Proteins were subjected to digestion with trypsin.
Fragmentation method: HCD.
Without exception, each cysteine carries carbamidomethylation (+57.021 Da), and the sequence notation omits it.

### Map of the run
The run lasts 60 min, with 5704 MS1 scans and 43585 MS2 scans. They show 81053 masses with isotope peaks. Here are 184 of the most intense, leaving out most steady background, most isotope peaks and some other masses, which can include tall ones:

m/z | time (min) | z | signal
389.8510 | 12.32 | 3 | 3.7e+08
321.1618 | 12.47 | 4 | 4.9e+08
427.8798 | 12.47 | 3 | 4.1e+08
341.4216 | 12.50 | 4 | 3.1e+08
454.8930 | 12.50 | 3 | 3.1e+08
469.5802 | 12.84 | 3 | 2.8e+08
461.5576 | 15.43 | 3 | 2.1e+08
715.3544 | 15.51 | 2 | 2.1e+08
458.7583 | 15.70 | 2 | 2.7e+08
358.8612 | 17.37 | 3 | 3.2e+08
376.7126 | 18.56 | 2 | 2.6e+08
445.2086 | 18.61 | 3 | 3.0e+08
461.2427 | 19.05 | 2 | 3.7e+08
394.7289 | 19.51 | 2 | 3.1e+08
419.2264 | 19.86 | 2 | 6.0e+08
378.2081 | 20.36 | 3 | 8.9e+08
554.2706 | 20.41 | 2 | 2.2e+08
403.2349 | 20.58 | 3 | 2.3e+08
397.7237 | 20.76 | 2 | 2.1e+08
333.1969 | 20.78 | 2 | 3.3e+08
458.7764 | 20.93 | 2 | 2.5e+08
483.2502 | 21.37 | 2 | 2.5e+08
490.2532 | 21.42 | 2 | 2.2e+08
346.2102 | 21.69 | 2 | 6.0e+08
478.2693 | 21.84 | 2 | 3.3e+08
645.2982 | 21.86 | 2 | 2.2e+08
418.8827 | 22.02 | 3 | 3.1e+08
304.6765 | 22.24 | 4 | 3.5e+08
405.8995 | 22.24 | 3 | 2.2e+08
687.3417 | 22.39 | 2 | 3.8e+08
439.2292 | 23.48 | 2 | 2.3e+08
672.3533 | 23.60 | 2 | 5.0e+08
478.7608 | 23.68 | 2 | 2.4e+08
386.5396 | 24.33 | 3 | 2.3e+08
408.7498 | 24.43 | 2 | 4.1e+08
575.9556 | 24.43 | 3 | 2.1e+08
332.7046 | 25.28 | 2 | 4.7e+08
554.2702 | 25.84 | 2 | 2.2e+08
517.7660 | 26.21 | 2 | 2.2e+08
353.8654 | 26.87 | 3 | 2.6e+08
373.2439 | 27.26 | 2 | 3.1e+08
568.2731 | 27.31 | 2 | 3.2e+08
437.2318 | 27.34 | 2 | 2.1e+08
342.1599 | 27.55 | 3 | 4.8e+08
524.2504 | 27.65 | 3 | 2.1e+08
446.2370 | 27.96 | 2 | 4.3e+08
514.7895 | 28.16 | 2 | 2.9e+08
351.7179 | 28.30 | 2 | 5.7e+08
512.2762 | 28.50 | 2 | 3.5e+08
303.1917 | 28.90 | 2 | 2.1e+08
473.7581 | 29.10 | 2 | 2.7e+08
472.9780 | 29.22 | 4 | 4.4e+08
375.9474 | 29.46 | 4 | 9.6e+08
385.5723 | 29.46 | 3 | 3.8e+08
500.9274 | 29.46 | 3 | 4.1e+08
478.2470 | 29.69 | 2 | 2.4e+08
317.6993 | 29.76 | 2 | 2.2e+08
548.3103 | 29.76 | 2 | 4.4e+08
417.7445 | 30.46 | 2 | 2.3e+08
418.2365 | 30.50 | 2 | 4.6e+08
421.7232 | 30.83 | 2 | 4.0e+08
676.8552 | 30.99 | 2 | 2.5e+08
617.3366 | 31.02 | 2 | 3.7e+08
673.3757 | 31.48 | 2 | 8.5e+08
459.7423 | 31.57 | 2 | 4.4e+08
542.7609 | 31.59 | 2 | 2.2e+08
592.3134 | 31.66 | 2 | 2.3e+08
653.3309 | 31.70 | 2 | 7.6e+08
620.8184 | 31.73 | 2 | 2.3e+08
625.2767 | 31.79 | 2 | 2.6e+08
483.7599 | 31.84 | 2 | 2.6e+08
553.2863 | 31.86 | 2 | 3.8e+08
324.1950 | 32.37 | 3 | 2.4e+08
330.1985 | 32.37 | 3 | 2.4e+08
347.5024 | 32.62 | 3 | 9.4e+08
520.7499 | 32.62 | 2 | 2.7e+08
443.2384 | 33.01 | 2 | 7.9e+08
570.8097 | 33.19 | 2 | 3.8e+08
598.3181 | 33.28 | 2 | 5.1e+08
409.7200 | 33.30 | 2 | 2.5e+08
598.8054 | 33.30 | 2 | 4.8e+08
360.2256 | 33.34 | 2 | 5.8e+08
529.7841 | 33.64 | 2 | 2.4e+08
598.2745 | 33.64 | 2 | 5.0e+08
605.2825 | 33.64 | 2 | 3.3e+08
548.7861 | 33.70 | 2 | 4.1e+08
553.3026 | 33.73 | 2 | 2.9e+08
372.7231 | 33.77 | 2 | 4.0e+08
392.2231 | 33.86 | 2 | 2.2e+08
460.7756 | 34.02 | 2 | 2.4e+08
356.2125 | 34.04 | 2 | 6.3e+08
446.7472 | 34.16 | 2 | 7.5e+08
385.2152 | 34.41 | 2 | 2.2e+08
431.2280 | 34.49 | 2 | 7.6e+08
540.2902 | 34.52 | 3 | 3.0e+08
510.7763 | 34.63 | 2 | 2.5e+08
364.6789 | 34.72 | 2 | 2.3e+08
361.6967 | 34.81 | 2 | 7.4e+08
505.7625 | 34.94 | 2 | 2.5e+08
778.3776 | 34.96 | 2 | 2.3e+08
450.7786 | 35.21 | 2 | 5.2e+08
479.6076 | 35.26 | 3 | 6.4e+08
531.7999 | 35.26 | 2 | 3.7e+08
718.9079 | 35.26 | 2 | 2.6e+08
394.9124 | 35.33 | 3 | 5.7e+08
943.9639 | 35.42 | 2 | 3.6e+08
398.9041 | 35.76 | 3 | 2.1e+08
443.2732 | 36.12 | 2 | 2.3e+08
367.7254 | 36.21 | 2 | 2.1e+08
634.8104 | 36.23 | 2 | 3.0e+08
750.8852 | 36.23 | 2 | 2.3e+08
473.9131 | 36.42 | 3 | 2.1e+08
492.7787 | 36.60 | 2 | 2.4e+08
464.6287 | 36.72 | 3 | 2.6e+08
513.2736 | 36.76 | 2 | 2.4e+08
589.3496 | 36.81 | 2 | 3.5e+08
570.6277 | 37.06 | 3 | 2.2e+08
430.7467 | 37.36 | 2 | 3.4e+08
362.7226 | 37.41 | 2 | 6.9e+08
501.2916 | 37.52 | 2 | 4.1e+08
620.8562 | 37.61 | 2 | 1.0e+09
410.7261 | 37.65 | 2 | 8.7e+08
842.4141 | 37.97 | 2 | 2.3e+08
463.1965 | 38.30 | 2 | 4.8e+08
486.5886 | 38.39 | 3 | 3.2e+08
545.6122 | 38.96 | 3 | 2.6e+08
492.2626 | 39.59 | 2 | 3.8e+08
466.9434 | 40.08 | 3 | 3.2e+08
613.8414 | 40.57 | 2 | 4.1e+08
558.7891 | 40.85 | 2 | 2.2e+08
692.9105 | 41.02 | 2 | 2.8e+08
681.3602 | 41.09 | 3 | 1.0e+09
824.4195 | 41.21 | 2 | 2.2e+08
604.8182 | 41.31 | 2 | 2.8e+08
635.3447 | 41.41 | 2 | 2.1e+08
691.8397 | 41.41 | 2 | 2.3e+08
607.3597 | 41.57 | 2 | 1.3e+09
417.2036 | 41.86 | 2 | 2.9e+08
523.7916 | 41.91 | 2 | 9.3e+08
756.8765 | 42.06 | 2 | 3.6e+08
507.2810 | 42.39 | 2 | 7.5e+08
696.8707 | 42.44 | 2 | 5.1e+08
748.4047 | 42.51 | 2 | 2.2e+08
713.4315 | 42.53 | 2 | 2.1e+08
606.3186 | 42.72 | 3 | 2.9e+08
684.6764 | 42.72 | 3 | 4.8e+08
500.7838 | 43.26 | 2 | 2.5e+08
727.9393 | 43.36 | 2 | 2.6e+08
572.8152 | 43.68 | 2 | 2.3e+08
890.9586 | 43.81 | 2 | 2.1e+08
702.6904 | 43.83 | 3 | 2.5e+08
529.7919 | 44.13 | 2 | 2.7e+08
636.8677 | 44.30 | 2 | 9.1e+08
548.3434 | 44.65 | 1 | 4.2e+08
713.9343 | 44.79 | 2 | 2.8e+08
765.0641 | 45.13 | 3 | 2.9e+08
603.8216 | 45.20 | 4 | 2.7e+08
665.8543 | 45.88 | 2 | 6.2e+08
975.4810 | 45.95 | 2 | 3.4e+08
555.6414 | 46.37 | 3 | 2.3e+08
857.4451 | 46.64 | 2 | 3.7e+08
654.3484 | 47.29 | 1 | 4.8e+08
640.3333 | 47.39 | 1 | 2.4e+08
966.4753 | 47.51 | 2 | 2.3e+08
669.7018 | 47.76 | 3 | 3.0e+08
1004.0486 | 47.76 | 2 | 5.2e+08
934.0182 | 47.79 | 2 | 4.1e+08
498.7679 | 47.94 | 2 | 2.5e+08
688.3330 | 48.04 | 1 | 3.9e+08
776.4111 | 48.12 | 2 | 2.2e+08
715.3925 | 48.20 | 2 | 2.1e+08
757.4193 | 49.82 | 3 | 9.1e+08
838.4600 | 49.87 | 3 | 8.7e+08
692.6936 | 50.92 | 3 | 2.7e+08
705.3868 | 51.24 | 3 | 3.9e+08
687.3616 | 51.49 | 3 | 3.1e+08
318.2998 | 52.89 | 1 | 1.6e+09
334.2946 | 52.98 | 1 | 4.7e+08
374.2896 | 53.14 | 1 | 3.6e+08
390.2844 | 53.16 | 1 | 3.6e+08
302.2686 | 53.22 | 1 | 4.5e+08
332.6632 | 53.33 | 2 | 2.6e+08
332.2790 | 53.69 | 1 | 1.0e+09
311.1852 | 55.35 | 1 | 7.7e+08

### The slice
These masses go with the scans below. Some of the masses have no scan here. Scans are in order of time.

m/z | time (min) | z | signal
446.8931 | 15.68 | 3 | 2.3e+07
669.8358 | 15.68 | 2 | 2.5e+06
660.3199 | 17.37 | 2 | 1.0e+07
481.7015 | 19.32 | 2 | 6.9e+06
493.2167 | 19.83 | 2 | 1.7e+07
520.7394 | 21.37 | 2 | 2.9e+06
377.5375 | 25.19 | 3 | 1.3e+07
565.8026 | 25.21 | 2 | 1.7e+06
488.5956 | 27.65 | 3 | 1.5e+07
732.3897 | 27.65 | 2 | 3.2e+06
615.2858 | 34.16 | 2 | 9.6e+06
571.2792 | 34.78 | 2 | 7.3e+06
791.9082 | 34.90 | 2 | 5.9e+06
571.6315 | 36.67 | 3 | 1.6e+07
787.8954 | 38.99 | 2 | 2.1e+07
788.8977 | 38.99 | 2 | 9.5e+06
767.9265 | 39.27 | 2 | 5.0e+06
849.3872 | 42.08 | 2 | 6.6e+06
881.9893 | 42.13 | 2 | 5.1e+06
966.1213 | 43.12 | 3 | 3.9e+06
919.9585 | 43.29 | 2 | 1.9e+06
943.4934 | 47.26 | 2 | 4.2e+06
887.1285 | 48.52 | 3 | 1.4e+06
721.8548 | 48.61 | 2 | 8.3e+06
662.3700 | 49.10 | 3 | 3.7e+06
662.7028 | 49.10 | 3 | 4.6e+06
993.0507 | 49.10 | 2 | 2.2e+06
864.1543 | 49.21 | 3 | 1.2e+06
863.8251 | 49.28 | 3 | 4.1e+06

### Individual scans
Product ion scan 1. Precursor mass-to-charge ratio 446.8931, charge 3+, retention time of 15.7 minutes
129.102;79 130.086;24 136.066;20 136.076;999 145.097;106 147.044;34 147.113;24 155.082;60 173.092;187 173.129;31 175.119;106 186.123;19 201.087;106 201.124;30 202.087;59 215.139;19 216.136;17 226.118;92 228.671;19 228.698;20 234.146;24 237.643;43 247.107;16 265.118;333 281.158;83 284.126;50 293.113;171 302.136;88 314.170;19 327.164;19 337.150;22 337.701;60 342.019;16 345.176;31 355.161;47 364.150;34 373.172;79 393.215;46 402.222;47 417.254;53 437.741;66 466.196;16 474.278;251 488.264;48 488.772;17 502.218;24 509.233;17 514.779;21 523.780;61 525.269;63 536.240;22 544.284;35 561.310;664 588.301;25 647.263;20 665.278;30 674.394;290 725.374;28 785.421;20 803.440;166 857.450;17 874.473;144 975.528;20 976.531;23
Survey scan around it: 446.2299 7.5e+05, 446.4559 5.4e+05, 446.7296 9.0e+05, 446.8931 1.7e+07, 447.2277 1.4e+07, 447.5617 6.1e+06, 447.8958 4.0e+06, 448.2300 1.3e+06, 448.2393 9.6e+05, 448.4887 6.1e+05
Interpreted peaks: 136.076 is imm. Y, 561.310 is y6, 265.118 is a2, 674.394 is y7, 474.278 is y5, 173.092 is internal AT, 293.113 is b2, 803.440 is y8, 874.473 is y9, 201.087 is internal EA, 145.097 is internal AT-CO, 175.119 is y1, 302.136 is internal EAT, 281.158 is y6 2+, 373.172 is internal EATA, 437.741 is y9 2+, 523.780 is y11 2+, 337.701 is y7 2+, 155.082 is internal AT-H2O, 417.254 is y4, 284.126 is internal EAT-H2O, 488.264 is y10 2+, 402.222 is y8 2+, 393.215 is y8-H2O 2+, 237.643 is y5 2+, 544.284 is y6-NH3, 364.150 is b3, 173.129 is internal IS-CO, 201.124 is internal IS, 665.278 is b6, 588.301 is y12 2+, 976.531 is y10 13C, 536.240 is b5, 514.779 is y11-H2O 2+, 785.421 is y8-H2O, 975.528 is y10, 647.263 is b6-H2O, 314.170 is internal AEI, 186.123 is internal GK, 857.450 is y9-NH3
First choice: YEATAEISGGGKR, 0.99

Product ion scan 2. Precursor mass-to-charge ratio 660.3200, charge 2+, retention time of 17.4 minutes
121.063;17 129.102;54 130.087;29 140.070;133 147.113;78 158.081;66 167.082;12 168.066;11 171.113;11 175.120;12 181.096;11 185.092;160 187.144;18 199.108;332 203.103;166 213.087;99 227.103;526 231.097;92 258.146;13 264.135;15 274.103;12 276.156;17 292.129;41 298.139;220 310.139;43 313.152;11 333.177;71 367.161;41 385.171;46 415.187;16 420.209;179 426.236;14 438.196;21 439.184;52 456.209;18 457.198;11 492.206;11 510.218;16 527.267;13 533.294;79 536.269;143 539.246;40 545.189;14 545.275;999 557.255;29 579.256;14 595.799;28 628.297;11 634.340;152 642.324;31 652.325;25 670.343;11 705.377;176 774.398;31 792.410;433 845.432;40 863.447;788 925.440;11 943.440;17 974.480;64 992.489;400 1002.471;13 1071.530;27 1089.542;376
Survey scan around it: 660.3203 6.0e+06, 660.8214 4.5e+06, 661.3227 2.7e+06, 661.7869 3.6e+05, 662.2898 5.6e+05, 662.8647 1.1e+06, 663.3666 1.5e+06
Interpreted peaks: 545.275 is y11 2+, 863.447 is y9, 227.103 is internal PE, 792.410 is y8, 992.489 is y10, 1089.542 is y11, 199.108 is internal TP, 298.139 is internal PEA, 420.209 is y4, 705.377 is y7, 203.103 is a2, 634.340 is y6, 536.269 is y11-H2O 2+, 213.087 is b2-H2O, 231.097 is b2, 533.294 is y5, 147.113 is y1, 333.177 is y3, 974.480 is y10-H2O, 129.102 is y1-H2O, 439.184 is b4-H2O, 385.171 is internal PEAS, 310.139 is b3-H2O, 845.432 is y9-H2O, 774.398 is y8-H2O, 557.255 is internal PEASAT, 130.087 is y1-NH3, 595.799 is y12 2+, 1071.530 is y11-H2O, 456.209 is internal PEASA, 276.156 is y2, 510.218 is b5-H2O, 258.146 is y2-H2O, 274.103 is internal SGE, 457.198 is b4, 171.113 is internal TP-CO, 181.096 is internal TP-H2O
First choice: ETPEASATISGEK, 0.99

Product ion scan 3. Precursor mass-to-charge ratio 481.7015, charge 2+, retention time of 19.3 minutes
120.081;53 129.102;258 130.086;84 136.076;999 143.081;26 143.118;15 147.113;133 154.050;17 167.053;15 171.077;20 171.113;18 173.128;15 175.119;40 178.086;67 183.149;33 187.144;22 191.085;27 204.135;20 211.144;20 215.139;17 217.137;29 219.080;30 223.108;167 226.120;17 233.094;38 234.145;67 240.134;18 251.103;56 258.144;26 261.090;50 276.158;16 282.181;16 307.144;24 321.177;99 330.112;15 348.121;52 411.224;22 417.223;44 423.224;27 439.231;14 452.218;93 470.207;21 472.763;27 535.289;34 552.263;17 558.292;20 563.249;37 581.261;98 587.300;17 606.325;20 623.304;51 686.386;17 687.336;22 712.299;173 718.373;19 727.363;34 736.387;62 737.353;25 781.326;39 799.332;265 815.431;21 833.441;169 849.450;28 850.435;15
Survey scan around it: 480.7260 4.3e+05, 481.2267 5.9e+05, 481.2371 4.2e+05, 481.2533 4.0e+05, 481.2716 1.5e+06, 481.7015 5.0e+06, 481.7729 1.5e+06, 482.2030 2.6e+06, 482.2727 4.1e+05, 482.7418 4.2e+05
Interpreted peaks: 136.076 is imm. Y, 799.332 is y7, 129.102 is y1-H2O, 712.299 is y6, 223.108 is a2, 147.113 is y1, 321.177 is y3, 581.261 is y5, 452.218 is y4, 130.086 is y1-NH3, 234.145 is y2, 251.103 is b2, 348.121 is internal SME, 261.090 is internal ME, 781.326 is y7-H2O, 233.094 is b2-H2O, 563.249 is y5-H2O, 219.080 is internal SM, 191.085 is internal SM-CO, 330.112 is internal SME-H2O
First choice: YSMEMSSK, 0.99

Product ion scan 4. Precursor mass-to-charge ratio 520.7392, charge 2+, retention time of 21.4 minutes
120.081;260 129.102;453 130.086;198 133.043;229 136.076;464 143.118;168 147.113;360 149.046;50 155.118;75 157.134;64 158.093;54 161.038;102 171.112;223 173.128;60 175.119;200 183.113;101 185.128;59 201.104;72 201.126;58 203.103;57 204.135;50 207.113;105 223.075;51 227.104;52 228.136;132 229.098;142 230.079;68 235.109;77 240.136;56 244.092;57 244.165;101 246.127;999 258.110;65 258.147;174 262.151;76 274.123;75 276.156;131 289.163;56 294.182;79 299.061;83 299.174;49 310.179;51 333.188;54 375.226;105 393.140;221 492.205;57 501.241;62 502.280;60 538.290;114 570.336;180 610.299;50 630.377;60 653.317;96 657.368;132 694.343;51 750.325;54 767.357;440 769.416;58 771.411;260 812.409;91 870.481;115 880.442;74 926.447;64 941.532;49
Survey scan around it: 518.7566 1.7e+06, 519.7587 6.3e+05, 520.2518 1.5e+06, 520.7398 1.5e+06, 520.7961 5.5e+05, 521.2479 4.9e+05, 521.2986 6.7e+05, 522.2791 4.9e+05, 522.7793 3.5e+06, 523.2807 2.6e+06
Interpreted peaks: 246.127 is a2, 136.076 is imm. Y, 129.102 is y1-H2O, 767.357 is y6, 147.113 is y1, 133.043 is a1, 393.140 is internal NDY, 130.086 is y1-NH3, 258.147 is y2-H2O, 228.136 is internal IN, 276.156 is y2, 538.290 is y4, 375.226 is y3, 653.317 is y5, 274.123 is b2, 880.442 is y7, 230.079 is internal ND, 750.325 is y6-NH3
First choice: CINDYVEK, 0.99

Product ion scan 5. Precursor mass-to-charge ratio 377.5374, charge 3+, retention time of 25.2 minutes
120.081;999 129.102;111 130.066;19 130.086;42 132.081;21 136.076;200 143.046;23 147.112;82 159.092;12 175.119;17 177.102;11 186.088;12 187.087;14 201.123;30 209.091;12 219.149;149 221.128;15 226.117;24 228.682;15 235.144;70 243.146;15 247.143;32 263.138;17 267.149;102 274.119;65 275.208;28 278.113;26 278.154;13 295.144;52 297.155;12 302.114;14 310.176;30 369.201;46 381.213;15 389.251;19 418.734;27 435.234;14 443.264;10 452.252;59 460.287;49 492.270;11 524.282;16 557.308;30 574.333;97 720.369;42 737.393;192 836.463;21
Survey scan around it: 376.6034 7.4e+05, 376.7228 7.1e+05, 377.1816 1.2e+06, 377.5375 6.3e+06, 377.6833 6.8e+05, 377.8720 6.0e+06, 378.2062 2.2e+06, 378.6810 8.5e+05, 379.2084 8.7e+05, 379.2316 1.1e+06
Interpreted peaks: 120.081 is imm. F, 136.076 is imm. Y, 737.393 is y6, 219.149 is internal FV-CO, 129.102 is y1-H2O, 267.149 is a2, 574.333 is y5, 147.112 is y1, 235.144 is internal VY-CO, 295.144 is b2, 460.287 is y4, 369.201 is y6 2+, 130.086 is y1-NH3, 720.369 is y6-NH3, 247.143 is internal FV, 557.308 is y5-NH3, 275.208 is y2, 418.734 is y7 2+, 278.113 is internal YN, 836.463 is y7, 389.251 is y3, 263.138 is internal VY, 243.146 is internal NK, 186.088 is internal NA, 492.270 is y8 2+, 443.264 is y4-NH3
First choice: FFVYNANKK, 0.99

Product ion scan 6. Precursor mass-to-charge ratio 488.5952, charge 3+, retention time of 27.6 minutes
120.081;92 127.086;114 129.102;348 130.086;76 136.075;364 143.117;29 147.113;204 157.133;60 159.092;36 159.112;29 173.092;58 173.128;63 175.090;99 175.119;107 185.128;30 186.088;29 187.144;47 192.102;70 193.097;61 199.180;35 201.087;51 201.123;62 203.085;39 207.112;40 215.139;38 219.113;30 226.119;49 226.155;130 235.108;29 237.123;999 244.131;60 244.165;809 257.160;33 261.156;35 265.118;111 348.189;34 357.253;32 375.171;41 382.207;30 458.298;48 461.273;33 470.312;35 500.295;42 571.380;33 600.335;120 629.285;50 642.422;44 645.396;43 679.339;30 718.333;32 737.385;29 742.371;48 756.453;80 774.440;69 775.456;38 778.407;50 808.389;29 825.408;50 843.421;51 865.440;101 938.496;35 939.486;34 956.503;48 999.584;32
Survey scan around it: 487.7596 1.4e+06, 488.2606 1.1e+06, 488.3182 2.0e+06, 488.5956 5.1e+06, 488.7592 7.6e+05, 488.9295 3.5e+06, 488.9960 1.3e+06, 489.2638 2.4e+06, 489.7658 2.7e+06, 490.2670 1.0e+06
Interpreted peaks: 237.123 is a2, 244.165 is y2, 136.075 is imm. Y, 129.102 is y1-H2O, 147.113 is y1, 226.155 is y2-H2O, 600.335 is y11 2+, 265.118 is b2, 756.453 is y7, 130.086 is y1-NH3, 157.133 is internal AL-CO, 244.131 is internal DK, 173.092 is internal AE-CO, 201.087 is internal AE, 458.298 is y4, 187.144 is internal LT-CO, 642.422 is y6, 500.295 is y9 2+, 207.112 is internal YA-CO, 215.139 is internal LT, 571.380 is y5, 999.584 is y9, 357.253 is y3, 185.128 is internal AL, 235.108 is internal YA, 186.088 is internal NA
First choice: TYAEDKNALTIPK, 0.99

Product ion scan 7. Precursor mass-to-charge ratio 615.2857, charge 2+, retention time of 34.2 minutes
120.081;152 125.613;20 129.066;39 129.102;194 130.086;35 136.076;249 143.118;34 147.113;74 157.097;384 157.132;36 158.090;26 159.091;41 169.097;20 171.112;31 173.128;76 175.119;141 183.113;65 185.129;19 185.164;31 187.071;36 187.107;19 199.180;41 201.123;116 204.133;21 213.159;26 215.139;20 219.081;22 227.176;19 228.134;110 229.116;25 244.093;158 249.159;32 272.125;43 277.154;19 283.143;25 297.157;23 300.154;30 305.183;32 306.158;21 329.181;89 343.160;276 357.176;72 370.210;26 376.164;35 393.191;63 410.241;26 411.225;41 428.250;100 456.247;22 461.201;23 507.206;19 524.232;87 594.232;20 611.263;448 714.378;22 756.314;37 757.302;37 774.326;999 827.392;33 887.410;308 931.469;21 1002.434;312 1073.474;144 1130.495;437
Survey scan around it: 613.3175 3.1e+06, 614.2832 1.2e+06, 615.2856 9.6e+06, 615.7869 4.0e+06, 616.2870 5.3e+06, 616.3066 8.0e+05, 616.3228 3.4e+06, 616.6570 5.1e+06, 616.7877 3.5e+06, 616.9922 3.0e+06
Interpreted peaks: 774.326 is y6, 611.263 is y5, 1130.495 is y10, 157.097 is b2, 1002.434 is y8, 887.410 is y7, 343.160 is b4, 136.076 is imm. Y, 129.102 is a2, 244.093 is internal GAD, 1073.474 is y9, 175.119 is y1, 201.123 is internal DI-CO, 228.134 is b3, 428.250 is a5, 524.232 is y4, 357.176 is internal GADI, 393.191 is y3, 129.066 is internal GA, 756.314 is y6-H2O, 757.302 is y6-NH3, 187.071 is internal AD, 376.164 is y3-NH3, 249.159 is internal IY-CO, 300.154 is internal ADI, 158.090 is y1-NH3, 229.116 is internal DI, 219.081 is internal SM, 456.247 is b5, 306.158 is y2, 594.232 is y5-NH3, 507.206 is y4-NH3, 277.154 is internal IY
First choice: VGADIYSMSMR, 0.99

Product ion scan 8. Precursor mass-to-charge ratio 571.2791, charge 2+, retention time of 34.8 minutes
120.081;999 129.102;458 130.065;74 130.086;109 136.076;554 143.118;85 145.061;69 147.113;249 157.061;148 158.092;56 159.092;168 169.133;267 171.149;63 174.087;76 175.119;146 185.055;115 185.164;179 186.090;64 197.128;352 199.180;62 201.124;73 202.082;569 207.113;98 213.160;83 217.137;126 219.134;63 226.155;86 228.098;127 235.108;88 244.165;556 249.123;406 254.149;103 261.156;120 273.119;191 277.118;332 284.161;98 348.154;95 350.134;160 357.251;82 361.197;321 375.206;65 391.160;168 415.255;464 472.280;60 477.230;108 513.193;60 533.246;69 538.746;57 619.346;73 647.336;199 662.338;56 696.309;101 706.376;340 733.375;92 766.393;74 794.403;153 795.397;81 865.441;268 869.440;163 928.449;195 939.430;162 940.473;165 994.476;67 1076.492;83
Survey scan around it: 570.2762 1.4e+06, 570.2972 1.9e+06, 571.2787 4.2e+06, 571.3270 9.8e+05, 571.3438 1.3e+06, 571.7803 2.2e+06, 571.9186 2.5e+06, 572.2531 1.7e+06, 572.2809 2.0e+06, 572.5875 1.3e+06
Interpreted peaks: 120.081 is imm. F, 129.102 is y1-H2O, 249.123 is a2, 277.118 is b2, 865.441 is y8, 147.113 is y1, 647.336 is y6, 794.403 is y7, 261.156 is y2, 130.086 is y1-NH3, 477.230 is y4, 348.154 is b3, 994.476 is y9
First choice: FEAFGLSENK, 0.99

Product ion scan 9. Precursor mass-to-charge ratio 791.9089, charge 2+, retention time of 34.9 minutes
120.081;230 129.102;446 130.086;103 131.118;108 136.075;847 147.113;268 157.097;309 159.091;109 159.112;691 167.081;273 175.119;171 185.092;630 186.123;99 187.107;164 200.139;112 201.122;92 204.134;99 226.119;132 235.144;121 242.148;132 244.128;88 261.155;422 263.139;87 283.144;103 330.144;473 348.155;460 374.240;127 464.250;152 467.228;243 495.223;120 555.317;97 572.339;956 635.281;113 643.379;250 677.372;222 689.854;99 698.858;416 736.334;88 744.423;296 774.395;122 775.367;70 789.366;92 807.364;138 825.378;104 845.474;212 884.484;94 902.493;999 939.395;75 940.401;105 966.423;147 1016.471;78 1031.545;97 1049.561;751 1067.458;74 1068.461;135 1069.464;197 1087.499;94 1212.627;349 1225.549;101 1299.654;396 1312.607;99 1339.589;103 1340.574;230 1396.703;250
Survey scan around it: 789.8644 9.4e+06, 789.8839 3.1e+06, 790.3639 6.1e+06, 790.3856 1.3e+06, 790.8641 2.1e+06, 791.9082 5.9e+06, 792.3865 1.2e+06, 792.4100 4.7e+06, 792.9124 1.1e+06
Interpreted peaks: 902.493 is y9, 572.339 is y5, 136.075 is imm. Y, 1049.561 is y10, 159.112 is a2, 185.092 is internal PS, 330.144 is internal PSY-H2O, 348.155 is internal PSY, 129.102 is y1-H2O, 261.155 is y2, 698.858 is y13 2+, 1299.654 is y12, 1212.627 is y11, 157.097 is internal PS-CO, 744.423 is y7, 167.081 is internal PS-H2O, 147.113 is y1, 1396.703 is y13, 643.379 is y6, 120.081 is imm. F, 845.474 is y8, 187.107 is b2, 374.240 is y3, 495.223 is internal PSYF, 130.086 is y1-NH3, 689.854 is y13-H2O 2+, 555.317 is y5-NH3, 1031.545 is y10-H2O, 884.484 is y9-H2O, 244.128 is y2-NH3
First choice: SVPSYFGTTAPTINK, 0.99

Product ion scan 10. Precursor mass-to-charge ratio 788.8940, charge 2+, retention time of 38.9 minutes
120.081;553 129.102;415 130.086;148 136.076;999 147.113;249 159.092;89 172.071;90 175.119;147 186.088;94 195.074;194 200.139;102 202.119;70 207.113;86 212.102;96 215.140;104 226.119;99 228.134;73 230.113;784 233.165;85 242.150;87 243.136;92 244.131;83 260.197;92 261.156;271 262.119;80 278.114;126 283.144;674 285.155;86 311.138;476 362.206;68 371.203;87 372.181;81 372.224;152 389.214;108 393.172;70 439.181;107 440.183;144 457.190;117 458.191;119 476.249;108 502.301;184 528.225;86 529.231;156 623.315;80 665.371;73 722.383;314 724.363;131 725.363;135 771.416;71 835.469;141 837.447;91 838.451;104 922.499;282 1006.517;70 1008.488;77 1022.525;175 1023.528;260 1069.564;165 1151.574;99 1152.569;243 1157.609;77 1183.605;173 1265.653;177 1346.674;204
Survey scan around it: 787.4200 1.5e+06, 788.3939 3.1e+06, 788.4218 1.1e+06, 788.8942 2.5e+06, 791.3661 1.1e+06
Interpreted peaks: 136.076 is imm. Y, 283.144 is a2, 120.081 is imm. F, 311.138 is b2, 129.102 is y1-H2O, 261.156 is y2, 1023.528 is y9 13C, 147.113 is y1, 1152.569 is y10 13C, 1022.525 is y9, 130.086 is y1-NH3, 725.363 is y6 13C, 724.363 is y6, 476.249 is y4, 838.451 is y7 13C, 1151.574 is y10, 837.447 is y7, 244.131 is y2-NH3, 623.315 is y5, 362.206 is y3
First choice: YFIEGQLTFNTNK selected as M+2, 0.70 or YFIEGQ[Deamidated]LTFNTNK selected as M+1, 0.20

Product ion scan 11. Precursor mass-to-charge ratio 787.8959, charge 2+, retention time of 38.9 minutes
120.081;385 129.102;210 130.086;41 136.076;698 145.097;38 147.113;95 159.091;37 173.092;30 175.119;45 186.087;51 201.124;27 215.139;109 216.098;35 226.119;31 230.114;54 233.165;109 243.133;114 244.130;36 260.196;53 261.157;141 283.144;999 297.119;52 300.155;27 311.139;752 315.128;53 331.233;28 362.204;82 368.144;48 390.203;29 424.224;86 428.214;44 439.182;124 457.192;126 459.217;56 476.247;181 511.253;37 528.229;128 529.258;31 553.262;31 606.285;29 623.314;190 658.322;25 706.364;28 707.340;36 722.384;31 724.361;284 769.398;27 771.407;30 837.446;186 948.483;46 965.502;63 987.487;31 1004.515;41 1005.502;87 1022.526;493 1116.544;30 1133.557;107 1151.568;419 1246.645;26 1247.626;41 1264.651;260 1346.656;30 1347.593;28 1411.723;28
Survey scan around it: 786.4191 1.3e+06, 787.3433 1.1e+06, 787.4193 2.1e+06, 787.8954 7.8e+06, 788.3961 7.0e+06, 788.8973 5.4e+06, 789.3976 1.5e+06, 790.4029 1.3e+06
Interpreted peaks: 283.144 is a2, 311.139 is b2, 136.076 is imm. Y, 1022.526 is y9, 1151.568 is y10, 120.081 is imm. F, 724.361 is y6, 1264.651 is y11, 129.102 is y1-H2O, 623.314 is y5, 837.446 is y7, 476.247 is y4, 261.157 is y2, 243.133 is internal IE, 215.139 is internal LT, 1133.557 is y10-H2O, 147.113 is y1, 1005.502 is y9-NH3, 424.224 is b3, 362.204 is y3, 965.502 is y8, 459.217 is y4-NH3, 315.128 is internal EGQ, 297.119 is internal EGQ-H2O, 186.087 is internal GQ, 948.483 is y8-NH3, 428.214 is internal IEGQ, 1247.626 is y11-NH3, 1004.515 is y9-H2O, 130.086 is y1-NH3, 707.340 is y6-NH3, 244.130 is y2-NH3, 216.098 is internal NT, 553.262 is b4, 606.285 is y5-NH3, 390.203 is internal FIE, 706.364 is y12 2+, 1411.723 is y12, 300.155 is internal IEG, 1246.645 is y11-H2O
First choice: YFIEGQLTFNTNK, 0.99

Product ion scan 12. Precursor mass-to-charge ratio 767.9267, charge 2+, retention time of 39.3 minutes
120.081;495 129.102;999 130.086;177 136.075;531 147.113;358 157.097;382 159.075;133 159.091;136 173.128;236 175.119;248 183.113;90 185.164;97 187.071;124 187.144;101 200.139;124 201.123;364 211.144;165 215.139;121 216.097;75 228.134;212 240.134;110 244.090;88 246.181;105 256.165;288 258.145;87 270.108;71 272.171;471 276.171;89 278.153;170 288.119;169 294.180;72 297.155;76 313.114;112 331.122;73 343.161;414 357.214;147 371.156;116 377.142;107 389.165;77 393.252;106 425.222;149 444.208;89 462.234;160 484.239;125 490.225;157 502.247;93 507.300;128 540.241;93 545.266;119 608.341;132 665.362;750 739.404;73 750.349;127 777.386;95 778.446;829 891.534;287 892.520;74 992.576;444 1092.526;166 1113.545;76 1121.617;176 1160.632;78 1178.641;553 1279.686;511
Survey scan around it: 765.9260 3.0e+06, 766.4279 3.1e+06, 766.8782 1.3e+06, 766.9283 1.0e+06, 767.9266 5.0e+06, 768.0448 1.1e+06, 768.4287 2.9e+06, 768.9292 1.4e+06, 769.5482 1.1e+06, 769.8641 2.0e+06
Interpreted peaks: 129.102 is a2, 778.446 is y7, 665.362 is y6, 1178.641 is y11, 1279.686 is y12, 120.081 is imm. F, 992.576 is y9, 157.097 is b2, 201.123 is internal VT, 147.113 is y1, 256.165 is b3, 891.534 is y8, 173.128 is internal VT-CO, 130.086 is y1-NH3, 1121.617 is y10, 288.119 is internal TGE, 462.234 is internal TNFV, 357.214 is b4, 159.075 is internal TG, 608.341 is y5, 507.300 is y4, 187.071 is internal GE, 215.139 is internal TI, 240.134 is internal VTG-H2O, 393.252 is y3, 246.181 is y2, 187.144 is internal TI-CO, 183.113 is internal VT-H2O, 258.145 is internal VTG, 1160.632 is y11-H2O, 389.165 is internal TGET, 216.097 is internal TN, 270.108 is internal TGE-H2O
First choice: GVVTGETIIGTNFVK, 0.99

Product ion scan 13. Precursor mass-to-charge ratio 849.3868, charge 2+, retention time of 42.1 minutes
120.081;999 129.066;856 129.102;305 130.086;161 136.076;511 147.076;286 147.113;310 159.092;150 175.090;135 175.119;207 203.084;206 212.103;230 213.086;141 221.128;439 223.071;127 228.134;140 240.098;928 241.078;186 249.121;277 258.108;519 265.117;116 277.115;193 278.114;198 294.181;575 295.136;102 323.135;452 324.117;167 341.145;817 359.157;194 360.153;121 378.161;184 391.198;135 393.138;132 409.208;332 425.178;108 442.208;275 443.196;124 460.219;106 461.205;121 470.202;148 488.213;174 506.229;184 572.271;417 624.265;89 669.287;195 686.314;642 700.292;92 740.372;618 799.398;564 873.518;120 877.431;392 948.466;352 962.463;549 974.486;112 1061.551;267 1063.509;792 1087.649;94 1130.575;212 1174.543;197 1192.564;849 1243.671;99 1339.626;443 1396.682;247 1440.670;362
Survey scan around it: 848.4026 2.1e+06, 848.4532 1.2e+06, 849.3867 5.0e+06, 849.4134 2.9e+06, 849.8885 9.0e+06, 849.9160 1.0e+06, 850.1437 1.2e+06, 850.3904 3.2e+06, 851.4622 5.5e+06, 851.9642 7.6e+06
Interpreted peaks: 120.081 is imm. F, 240.098 is b2-H2O, 341.145 is b3-H2O, 1063.509 is y8, 686.314 is y5, 294.181 is y2, 799.398 is y6, 962.463 is y7, 258.108 is b2, 136.076 is imm. Y, 1339.626 is y10, 572.271 is y4, 1440.670 is y11, 409.208 is y3, 147.113 is y1, 129.102 is y1-H2O, 278.114 is internal NY, 1174.543 is y9-H2O, 669.287 is y5-NH3, 359.157 is b3, 506.229 is b4, 488.213 is b4-H2O, 130.086 is y1-NH3, 228.134 is internal LN, 391.198 is y3-H2O, 393.138 is internal NYD, 265.117 is internal TY
First choice: EQTFETYLNYDFK, 0.99

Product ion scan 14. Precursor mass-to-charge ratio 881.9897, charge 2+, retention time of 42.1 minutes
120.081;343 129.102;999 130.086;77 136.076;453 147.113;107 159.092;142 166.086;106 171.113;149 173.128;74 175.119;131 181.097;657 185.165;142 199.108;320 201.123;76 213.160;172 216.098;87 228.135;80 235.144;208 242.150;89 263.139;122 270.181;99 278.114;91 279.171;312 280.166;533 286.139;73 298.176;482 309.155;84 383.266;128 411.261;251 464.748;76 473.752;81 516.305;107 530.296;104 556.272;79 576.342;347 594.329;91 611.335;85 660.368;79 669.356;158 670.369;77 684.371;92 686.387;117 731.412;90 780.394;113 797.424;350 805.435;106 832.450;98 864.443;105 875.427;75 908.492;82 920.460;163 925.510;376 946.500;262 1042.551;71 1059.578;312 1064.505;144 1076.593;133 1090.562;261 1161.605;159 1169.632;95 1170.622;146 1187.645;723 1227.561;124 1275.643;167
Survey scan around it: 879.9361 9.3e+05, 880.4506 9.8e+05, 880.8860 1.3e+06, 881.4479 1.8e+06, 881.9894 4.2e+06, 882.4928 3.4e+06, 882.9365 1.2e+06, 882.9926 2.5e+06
Interpreted peaks: 1187.645 is b11, 280.166 is internal PTV-H2O, 298.176 is internal PTV, 136.076 is imm. Y, 576.342 is y5, 120.081 is imm. F, 279.171 is y2, 1059.578 is b10, 946.500 is b9, 411.261 is internal PTVL, 235.144 is a2, 1170.622 is b11-NH3, 263.139 is b2, 686.387 is y6-H2O, 166.086 is y1, 530.296 is b10 2+, 832.450 is b8, 1169.632 is b11-H2O, 684.371 is b13-H2O 2+, 594.329 is b11 2+, 731.412 is b7, 473.752 is b9 2+, 660.368 is b6, 556.272 is internal PATATN, 464.748 is b9-H2O 2+, 1042.551 is b10-NH3
First choice: YVKPATATNLQPTVLF, 0.99

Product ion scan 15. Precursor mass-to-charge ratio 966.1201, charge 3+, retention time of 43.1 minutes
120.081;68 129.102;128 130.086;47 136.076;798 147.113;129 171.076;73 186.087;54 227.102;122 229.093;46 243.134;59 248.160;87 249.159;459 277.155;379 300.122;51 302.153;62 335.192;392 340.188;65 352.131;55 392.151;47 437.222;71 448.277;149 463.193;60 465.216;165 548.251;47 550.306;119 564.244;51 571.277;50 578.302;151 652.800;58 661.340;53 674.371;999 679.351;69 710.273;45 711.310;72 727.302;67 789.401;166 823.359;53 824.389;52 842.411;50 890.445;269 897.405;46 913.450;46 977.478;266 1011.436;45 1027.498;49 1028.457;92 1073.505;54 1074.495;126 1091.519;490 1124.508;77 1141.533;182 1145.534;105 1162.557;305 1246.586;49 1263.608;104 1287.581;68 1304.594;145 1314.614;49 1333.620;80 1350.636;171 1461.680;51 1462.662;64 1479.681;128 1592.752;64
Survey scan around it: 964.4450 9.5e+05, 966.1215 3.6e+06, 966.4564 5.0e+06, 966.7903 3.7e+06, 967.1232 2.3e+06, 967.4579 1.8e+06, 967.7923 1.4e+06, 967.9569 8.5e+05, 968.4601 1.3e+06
Interpreted peaks: 674.371 is y6, 136.076 is imm. Y, 1091.519 is y10, 249.159 is a2, 335.192 is y3, 277.155 is b2, 1162.557 is y11, 890.445 is y8, 977.478 is y9, 1141.533 is b10, 1350.636 is y13, 789.401 is y7, 465.216 is b4, 578.302 is b5, 448.277 is y4, 1304.594 is b11, 147.113 is y1, 129.102 is y1-H2O, 1479.681 is y14, 1074.495 is y10-NH3, 227.102 is internal PE, 550.306 is a5, 1145.534 is y11-NH3, 1263.608 is y12, 248.160 is y2, 1333.620 is y13-NH3, 1124.508 is b10-NH3, 437.222 is a4, 679.351 is b6, 1287.581 is b11-NH3, 340.188 is internal PEI, 1592.752 is y15, 1462.662 is y14-NH3, 302.153 is internal MGI, 463.193 is internal YANN, 243.134 is internal LE, 352.131 is internal YMG, 186.087 is internal AN, 1073.505 is y10-H2O, 661.340 is b6-H2O, 1461.680 is y14-H2O, 842.411 is b7, 1246.586 is y12-NH3, 1027.498 is b9, 130.086 is y1-NH3, 913.450 is b8, 229.093 is internal NN
First choice: LYMGITYANNYLESTANSTDPEISTK, 0.99

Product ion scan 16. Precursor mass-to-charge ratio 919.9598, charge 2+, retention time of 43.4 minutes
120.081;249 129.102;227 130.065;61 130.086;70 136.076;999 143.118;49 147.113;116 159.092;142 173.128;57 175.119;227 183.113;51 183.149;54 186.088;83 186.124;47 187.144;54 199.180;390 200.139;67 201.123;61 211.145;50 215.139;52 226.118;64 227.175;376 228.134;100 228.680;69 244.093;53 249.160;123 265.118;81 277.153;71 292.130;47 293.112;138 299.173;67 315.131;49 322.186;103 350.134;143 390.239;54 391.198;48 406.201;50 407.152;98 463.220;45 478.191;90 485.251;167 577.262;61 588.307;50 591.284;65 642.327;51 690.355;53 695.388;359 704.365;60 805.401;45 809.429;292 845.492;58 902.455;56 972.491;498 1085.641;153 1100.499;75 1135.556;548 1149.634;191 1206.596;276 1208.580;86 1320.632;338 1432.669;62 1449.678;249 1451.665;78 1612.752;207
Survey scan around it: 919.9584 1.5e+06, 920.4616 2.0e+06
Interpreted peaks: 136.076 is imm. Y, 1135.556 is y8, 972.491 is y7, 199.180 is a2, 227.175 is b2, 695.388 is y5, 1320.632 is y10, 809.429 is y6, 1206.596 is y9, 120.081 is imm. F, 1449.678 is y11, 175.119 is y1, 1612.752 is y12, 485.251 is y3, 293.112 is internal YE, 249.160 is internal LY-CO, 322.186 is y2, 478.191 is internal YENA, 186.088 is internal NA, 265.118 is internal YE-CO, 277.153 is internal LY, 704.365 is b6, 183.149 is internal PI-CO, 390.239 is b3, 244.093 is internal EN, 211.145 is internal PI, 315.131 is internal ENA
First choice: ILYENAYYNPIYFR, 0.99

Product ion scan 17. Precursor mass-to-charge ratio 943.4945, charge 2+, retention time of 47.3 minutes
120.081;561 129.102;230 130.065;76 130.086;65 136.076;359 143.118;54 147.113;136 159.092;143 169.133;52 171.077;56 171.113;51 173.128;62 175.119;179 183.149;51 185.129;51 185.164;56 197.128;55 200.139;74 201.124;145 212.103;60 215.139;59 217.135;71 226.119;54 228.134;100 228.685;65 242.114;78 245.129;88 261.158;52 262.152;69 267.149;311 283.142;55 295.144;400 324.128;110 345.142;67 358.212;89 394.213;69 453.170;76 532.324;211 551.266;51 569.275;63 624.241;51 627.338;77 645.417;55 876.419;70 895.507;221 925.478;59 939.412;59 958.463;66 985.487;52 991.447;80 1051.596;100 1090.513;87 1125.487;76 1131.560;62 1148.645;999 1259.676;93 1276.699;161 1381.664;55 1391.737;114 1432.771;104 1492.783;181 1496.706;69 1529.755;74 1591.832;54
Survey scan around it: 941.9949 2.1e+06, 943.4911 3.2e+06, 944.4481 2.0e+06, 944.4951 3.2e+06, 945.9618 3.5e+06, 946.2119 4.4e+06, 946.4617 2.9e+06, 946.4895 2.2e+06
Interpreted peaks: 1148.645 is y10, 120.081 is imm. F, 295.144 is b2, 136.076 is imm. Y, 267.149 is a2, 895.507 is y7, 532.324 is y4, 1492.783 is y13, 175.119 is y1, 1276.699 is y11, 201.124 is internal VT, 1391.737 is y12, 1051.596 is y9, 1259.676 is y11-NH3, 358.212 is internal LPF, 245.129 is internal PF, 217.135 is internal PF-CO, 394.213 is b3, 345.142 is internal TDQ, 173.128 is internal VT-CO, 645.417 is y5, 283.142 is internal QPG, 226.119 is internal QP, 1591.832 is y14, 261.158 is internal FI
First choice: FFVTDQPGVSYLPFIR, 0.99

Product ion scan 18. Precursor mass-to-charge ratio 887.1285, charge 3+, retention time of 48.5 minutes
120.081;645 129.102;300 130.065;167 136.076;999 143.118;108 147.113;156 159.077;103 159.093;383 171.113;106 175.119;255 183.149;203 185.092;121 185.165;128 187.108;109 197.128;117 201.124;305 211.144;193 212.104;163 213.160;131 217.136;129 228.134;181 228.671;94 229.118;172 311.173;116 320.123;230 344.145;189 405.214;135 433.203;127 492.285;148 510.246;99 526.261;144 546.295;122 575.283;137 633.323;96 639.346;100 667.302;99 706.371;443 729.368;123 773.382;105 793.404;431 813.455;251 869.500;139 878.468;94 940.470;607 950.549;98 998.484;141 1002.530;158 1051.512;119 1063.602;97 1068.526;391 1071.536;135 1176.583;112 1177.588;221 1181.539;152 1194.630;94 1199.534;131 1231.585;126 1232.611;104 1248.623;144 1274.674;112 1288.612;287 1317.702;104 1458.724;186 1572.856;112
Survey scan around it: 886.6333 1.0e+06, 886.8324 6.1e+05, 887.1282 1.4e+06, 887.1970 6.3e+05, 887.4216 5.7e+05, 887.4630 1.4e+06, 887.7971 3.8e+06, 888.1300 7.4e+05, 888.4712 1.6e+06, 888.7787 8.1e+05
Interpreted peaks: 136.076 is imm. Y, 120.081 is imm. F, 940.470 is y8, 706.371 is y6, 793.404 is y7, 1068.526 is y9, 201.124 is internal LS, 1288.612 is y11, 175.119 is y1, 320.123 is b3, 1458.724 is y13, 228.134 is internal NL, 229.118 is internal DL, 212.104 is internal PN, 526.261 is y9-NH3 2+, 405.214 is a4, 433.203 is b4, 1231.585 is y10, 546.295 is b5, 185.092 is internal SP, 1051.512 is y9-NH3, 197.128 is internal PV, 143.118 is internal LG-CO, 171.113 is internal LG, 510.246 is y4, 633.323 is b6
First choice: FGDLLSPNLQLGLGYQFSPVFGMR selected as M+3, 0.98

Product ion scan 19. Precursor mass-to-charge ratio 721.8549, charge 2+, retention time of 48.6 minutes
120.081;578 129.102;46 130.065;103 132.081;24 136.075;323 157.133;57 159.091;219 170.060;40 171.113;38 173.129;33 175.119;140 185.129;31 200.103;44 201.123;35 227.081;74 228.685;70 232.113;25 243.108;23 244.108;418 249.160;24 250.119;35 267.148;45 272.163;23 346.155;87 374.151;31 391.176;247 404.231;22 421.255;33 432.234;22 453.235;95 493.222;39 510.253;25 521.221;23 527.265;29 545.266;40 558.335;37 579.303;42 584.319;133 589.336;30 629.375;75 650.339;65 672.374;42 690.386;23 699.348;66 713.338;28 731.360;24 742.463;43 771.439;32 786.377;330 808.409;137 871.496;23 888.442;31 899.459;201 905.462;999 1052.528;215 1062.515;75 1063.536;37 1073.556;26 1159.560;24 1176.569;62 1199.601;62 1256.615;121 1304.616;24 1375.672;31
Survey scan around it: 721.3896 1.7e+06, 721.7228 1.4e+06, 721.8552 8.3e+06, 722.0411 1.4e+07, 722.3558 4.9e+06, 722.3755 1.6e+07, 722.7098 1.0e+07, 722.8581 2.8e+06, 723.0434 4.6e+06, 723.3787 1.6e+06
Interpreted peaks: 905.462 is y8, 120.081 is imm. F, 244.108 is b2, 391.176 is b3, 159.091 is imm. W, 1052.528 is y9, 175.119 is y1, 808.409 is y7, 1256.615 is y11, 453.235 is y8 2+, 650.339 is y5, 1199.601 is y10, 579.303 is y4, 888.442 is y8-NH3, 713.338 is prec-NH3 2+, 432.234 is y3
First choice: WGFFPSAAFAWR, 0.99
Likely co-fragmented peptide: LGFTGLTVAQNYLSDYFVR (3+), giving 171.113 is b2, 421.255 is y3, 584.319 is y4, 589.336 is b6, 690.386 is b7, 699.348 is y5, 786.377 is y6, 899.459 is y7, 1176.569 is y9, 1375.672 is y11

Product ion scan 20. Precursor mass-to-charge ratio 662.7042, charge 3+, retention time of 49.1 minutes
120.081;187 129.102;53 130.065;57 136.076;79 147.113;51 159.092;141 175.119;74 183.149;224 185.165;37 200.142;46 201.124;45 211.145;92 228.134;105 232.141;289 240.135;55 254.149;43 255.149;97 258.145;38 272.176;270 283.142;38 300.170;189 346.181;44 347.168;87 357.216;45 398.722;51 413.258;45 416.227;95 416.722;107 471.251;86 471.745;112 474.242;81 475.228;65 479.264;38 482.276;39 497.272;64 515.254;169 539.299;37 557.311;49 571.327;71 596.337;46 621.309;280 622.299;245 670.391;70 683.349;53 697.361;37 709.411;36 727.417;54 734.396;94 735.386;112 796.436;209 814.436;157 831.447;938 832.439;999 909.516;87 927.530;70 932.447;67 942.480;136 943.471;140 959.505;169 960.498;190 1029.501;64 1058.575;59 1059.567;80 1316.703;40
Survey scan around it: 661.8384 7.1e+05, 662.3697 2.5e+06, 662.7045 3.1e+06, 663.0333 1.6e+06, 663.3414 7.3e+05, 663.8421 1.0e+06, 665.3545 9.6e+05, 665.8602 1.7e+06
Interpreted peaks: 831.447 is y7, 232.141 is y2, 621.309 is y5, 272.176 is a2, 183.149 is internal PI-CO, 796.436 is b8-H2O, 300.170 is b2, 120.081 is imm. F, 959.505 is y8, 159.092 is imm. W, 942.480 is y8-NH3, 471.745 is y8-NH3 2+, 228.134 is internal VQ, 416.227 is y7 2+, 734.396 is y6, 211.145 is internal PI, 909.516 is b9-H2O, 474.242 is y4, 175.119 is y1, 571.327 is b5, 927.530 is b9, 670.391 is b6, 1058.575 is y9, 240.135 is internal SAV-H2O, 727.417 is b7, 201.124 is internal LS, 357.216 is internal VGSL, 413.258 is b3, 346.181 is y3, 482.276 is b4-H2O, 258.145 is internal SAV
First choice: WLLSAVGSLVQPIFQNGR selected as M+1, 0.99

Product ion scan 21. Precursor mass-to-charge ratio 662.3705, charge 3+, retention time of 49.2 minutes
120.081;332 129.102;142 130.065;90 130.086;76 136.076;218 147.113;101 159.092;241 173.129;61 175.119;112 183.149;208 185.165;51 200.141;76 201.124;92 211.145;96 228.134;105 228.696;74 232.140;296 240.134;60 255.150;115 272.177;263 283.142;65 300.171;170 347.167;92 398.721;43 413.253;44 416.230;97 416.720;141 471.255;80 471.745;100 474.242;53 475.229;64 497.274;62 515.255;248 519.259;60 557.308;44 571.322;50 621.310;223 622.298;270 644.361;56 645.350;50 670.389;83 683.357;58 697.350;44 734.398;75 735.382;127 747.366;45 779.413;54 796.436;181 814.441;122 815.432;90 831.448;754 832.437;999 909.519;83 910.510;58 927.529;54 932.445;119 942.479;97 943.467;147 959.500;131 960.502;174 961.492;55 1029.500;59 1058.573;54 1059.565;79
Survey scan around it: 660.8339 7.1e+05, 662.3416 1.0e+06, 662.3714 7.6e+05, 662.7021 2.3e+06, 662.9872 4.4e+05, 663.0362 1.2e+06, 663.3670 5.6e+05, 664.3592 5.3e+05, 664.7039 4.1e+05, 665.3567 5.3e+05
Interpreted peaks: 831.448 is y7, 120.081 is imm. F, 232.140 is y2, 272.177 is a2, 159.092 is imm. W, 621.310 is y5, 183.149 is internal PI-CO, 796.436 is b8-H2O, 300.171 is b2, 959.500 is y8, 814.441 is b8, 175.119 is y1, 228.134 is internal VQ, 471.745 is y8-NH3 2+, 942.479 is y8-NH3, 416.230 is y7 2+, 211.145 is internal PI, 201.124 is internal LS, 909.519 is b9-H2O, 670.389 is b6, 200.141 is internal VQ-CO, 734.398 is y6, 173.129 is internal LS-CO, 1058.573 is y9, 927.529 is b9, 474.242 is y4, 571.322 is b5, 413.253 is b3
First choice: WLLSAVGSLVQPIFQNGR, 0.99

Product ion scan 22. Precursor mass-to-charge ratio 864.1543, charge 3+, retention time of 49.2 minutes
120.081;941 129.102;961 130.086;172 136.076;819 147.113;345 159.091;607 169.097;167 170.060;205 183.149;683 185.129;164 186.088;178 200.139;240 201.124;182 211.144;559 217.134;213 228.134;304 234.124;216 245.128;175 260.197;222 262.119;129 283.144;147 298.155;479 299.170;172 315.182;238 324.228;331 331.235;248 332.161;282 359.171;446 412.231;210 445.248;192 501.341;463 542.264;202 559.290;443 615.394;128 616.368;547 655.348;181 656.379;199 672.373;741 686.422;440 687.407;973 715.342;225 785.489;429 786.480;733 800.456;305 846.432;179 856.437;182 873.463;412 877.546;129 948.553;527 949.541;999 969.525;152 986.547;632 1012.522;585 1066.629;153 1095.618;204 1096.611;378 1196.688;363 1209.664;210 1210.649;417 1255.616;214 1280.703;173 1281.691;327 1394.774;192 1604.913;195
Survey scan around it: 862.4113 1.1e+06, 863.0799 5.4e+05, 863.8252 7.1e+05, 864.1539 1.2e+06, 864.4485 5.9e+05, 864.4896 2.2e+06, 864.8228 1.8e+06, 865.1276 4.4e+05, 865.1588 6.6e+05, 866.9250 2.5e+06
Interpreted peaks: 949.541 is y9, 687.407 is y7, 129.102 is y1-H2O, 120.081 is imm. F, 136.076 is imm. Y, 672.373 is internal PAYLNI, 786.480 is y8, 183.149 is internal IP-CO, 986.547 is b8, 159.091 is imm. W, 211.144 is internal IP, 616.368 is y6, 298.155 is b2-NH3, 501.341 is y5, 559.290 is internal PAYLN, 1210.649 is y11, 873.463 is b7, 1096.611 is y10, 1196.688 is b10, 147.113 is y1, 324.228 is internal IPI, 1281.691 is y12, 228.134 is internal LN, 332.161 is internal PAY, 331.235 is y3, 200.139 is internal LN-CO, 315.182 is b2, 260.197 is y2, 234.124 is internal NF-CO, 412.231 is b3, 656.379 is internal PILANF, 1604.913 is y15, 1394.774 is y13, 445.248 is internal PAYL, 856.437 is b7-NH3, 186.088 is internal AN, 130.086 is y1-NH3, 299.170 is internal LAN, 169.097 is internal PA, 185.129 is internal LA, 969.525 is b8-NH3, 262.119 is internal NF
First choice: WKPAYLNIPILANFYVAN[Deamidated]GLALK, 0.90

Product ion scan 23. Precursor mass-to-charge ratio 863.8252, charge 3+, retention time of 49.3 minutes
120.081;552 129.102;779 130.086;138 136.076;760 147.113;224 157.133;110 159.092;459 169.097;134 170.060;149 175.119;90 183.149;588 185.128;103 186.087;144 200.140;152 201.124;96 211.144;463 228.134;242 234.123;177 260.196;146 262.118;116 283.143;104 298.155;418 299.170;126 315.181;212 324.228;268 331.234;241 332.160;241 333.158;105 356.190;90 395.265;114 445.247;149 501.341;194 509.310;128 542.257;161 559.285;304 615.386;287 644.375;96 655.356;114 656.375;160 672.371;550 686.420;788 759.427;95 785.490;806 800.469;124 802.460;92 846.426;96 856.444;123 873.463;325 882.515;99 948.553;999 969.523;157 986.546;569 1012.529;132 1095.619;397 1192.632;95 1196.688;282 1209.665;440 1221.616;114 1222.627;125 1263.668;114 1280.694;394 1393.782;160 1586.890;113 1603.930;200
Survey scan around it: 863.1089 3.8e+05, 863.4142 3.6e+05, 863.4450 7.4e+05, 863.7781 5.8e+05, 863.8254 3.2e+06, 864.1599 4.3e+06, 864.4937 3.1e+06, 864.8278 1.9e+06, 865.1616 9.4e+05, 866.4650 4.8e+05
Compared with scan 22, the neutral mass is about 0.99 Da lighter. Recurring here: that scan's b2, b7, b8, b10, y1, y2, y3 and y5. Shifted by that mass: scan 22's y6 to 615.386, y7 to 686.420, y8 to 785.490, y9 to 948.553, y10 to 1095.619.
Interpreted peaks: 948.553 is y9, 785.490 is y8, 686.420 is y7, 129.102 is y1-H2O, 136.076 is imm. Y, 183.149 is internal IP-CO, 986.546 is b8, 120.081 is imm. F, 672.371 is internal PAYLNI, 211.144 is internal IP, 159.092 is imm. W, 1209.665 is y11, 298.155 is b2-NH3, 1095.619 is y10, 1280.694 is y12, 873.463 is b7, 559.285 is internal PAYLN, 615.386 is y6, 1196.688 is b10, 324.228 is internal IPI, 228.134 is internal LN, 332.160 is internal PAY, 331.234 is y3, 147.113 is y1, 315.181 is b2, 1603.930 is y15, 501.341 is y5, 234.123 is internal NF-CO, 656.375 is internal PILANF, 1393.782 is y13, 969.523 is b8-NH3, 200.140 is internal LN-CO, 445.247 is internal PAYL, 260.196 is y2, 186.087 is internal AN, 130.086 is y1-NH3, 169.097 is internal PA, 509.310 is internal PILAN, 299.170 is internal LAN, 856.444 is b7-NH3, 262.118 is internal NF, 1263.668 is y12-NH3, 395.265 is internal PILA, 1586.890 is y15-NH3, 157.133 is internal LA-CO, 333.158 is internal ANF, 185.128 is internal LA, 1192.632 is y11-NH3, 759.427 is b6, 802.460 is y15 2+, 356.190 is internal ANGL
First choice: WKPAYLNIPILANFYVANGLALK, 0.99

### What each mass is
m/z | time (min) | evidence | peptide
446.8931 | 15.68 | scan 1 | YEATAEISGGGKR
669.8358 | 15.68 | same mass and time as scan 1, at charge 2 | YEATAEISGGGKR
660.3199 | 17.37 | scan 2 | ETPEASATISGEK
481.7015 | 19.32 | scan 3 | YSMEMSSK
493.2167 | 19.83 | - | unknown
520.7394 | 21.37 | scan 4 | CINDYVEK
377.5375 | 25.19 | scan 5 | FFVYNANKK
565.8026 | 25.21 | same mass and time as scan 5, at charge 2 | FFVYNANKK
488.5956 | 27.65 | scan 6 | TYAEDKNALTIPK
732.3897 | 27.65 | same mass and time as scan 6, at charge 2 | TYAEDKNALTIPK
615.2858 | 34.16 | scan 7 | VGADIYSMSMR
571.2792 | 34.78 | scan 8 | FEAFGLSENK
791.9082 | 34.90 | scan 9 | SVPSYFGTTAPTINK
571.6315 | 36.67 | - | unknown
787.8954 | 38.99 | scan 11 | YFIEGQLTFNTNK
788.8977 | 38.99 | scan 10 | YFIEGQLTFNTNK selected as M+2 (uncertain)
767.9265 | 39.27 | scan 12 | GVVTGETIIGTNFVK
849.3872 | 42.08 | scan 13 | EQTFETYLNYDFK
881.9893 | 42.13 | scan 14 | YVKPATATNLQPTVLF
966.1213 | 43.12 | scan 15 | LYMGITYANNYLESTANSTDPEISTK
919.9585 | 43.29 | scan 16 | ILYENAYYNPIYFR
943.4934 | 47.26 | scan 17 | FFVTDQPGVSYLPFIR
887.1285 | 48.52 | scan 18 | FGDLLSPNLQLGLGYQFSPVFGMR selected as M+3
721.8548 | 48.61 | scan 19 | WGFFPSAAFAWR
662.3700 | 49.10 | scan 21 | WLLSAVGSLVQPIFQNGR
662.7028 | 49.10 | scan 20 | WLLSAVGSLVQPIFQNGR selected as M+1
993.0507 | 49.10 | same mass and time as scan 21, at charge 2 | WLLSAVGSLVQPIFQNGR
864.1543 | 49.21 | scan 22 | WKPAYLNIPILANFYVAN[Deamidated]GLALK
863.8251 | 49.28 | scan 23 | WKPAYLNIPILANFYVANGLALK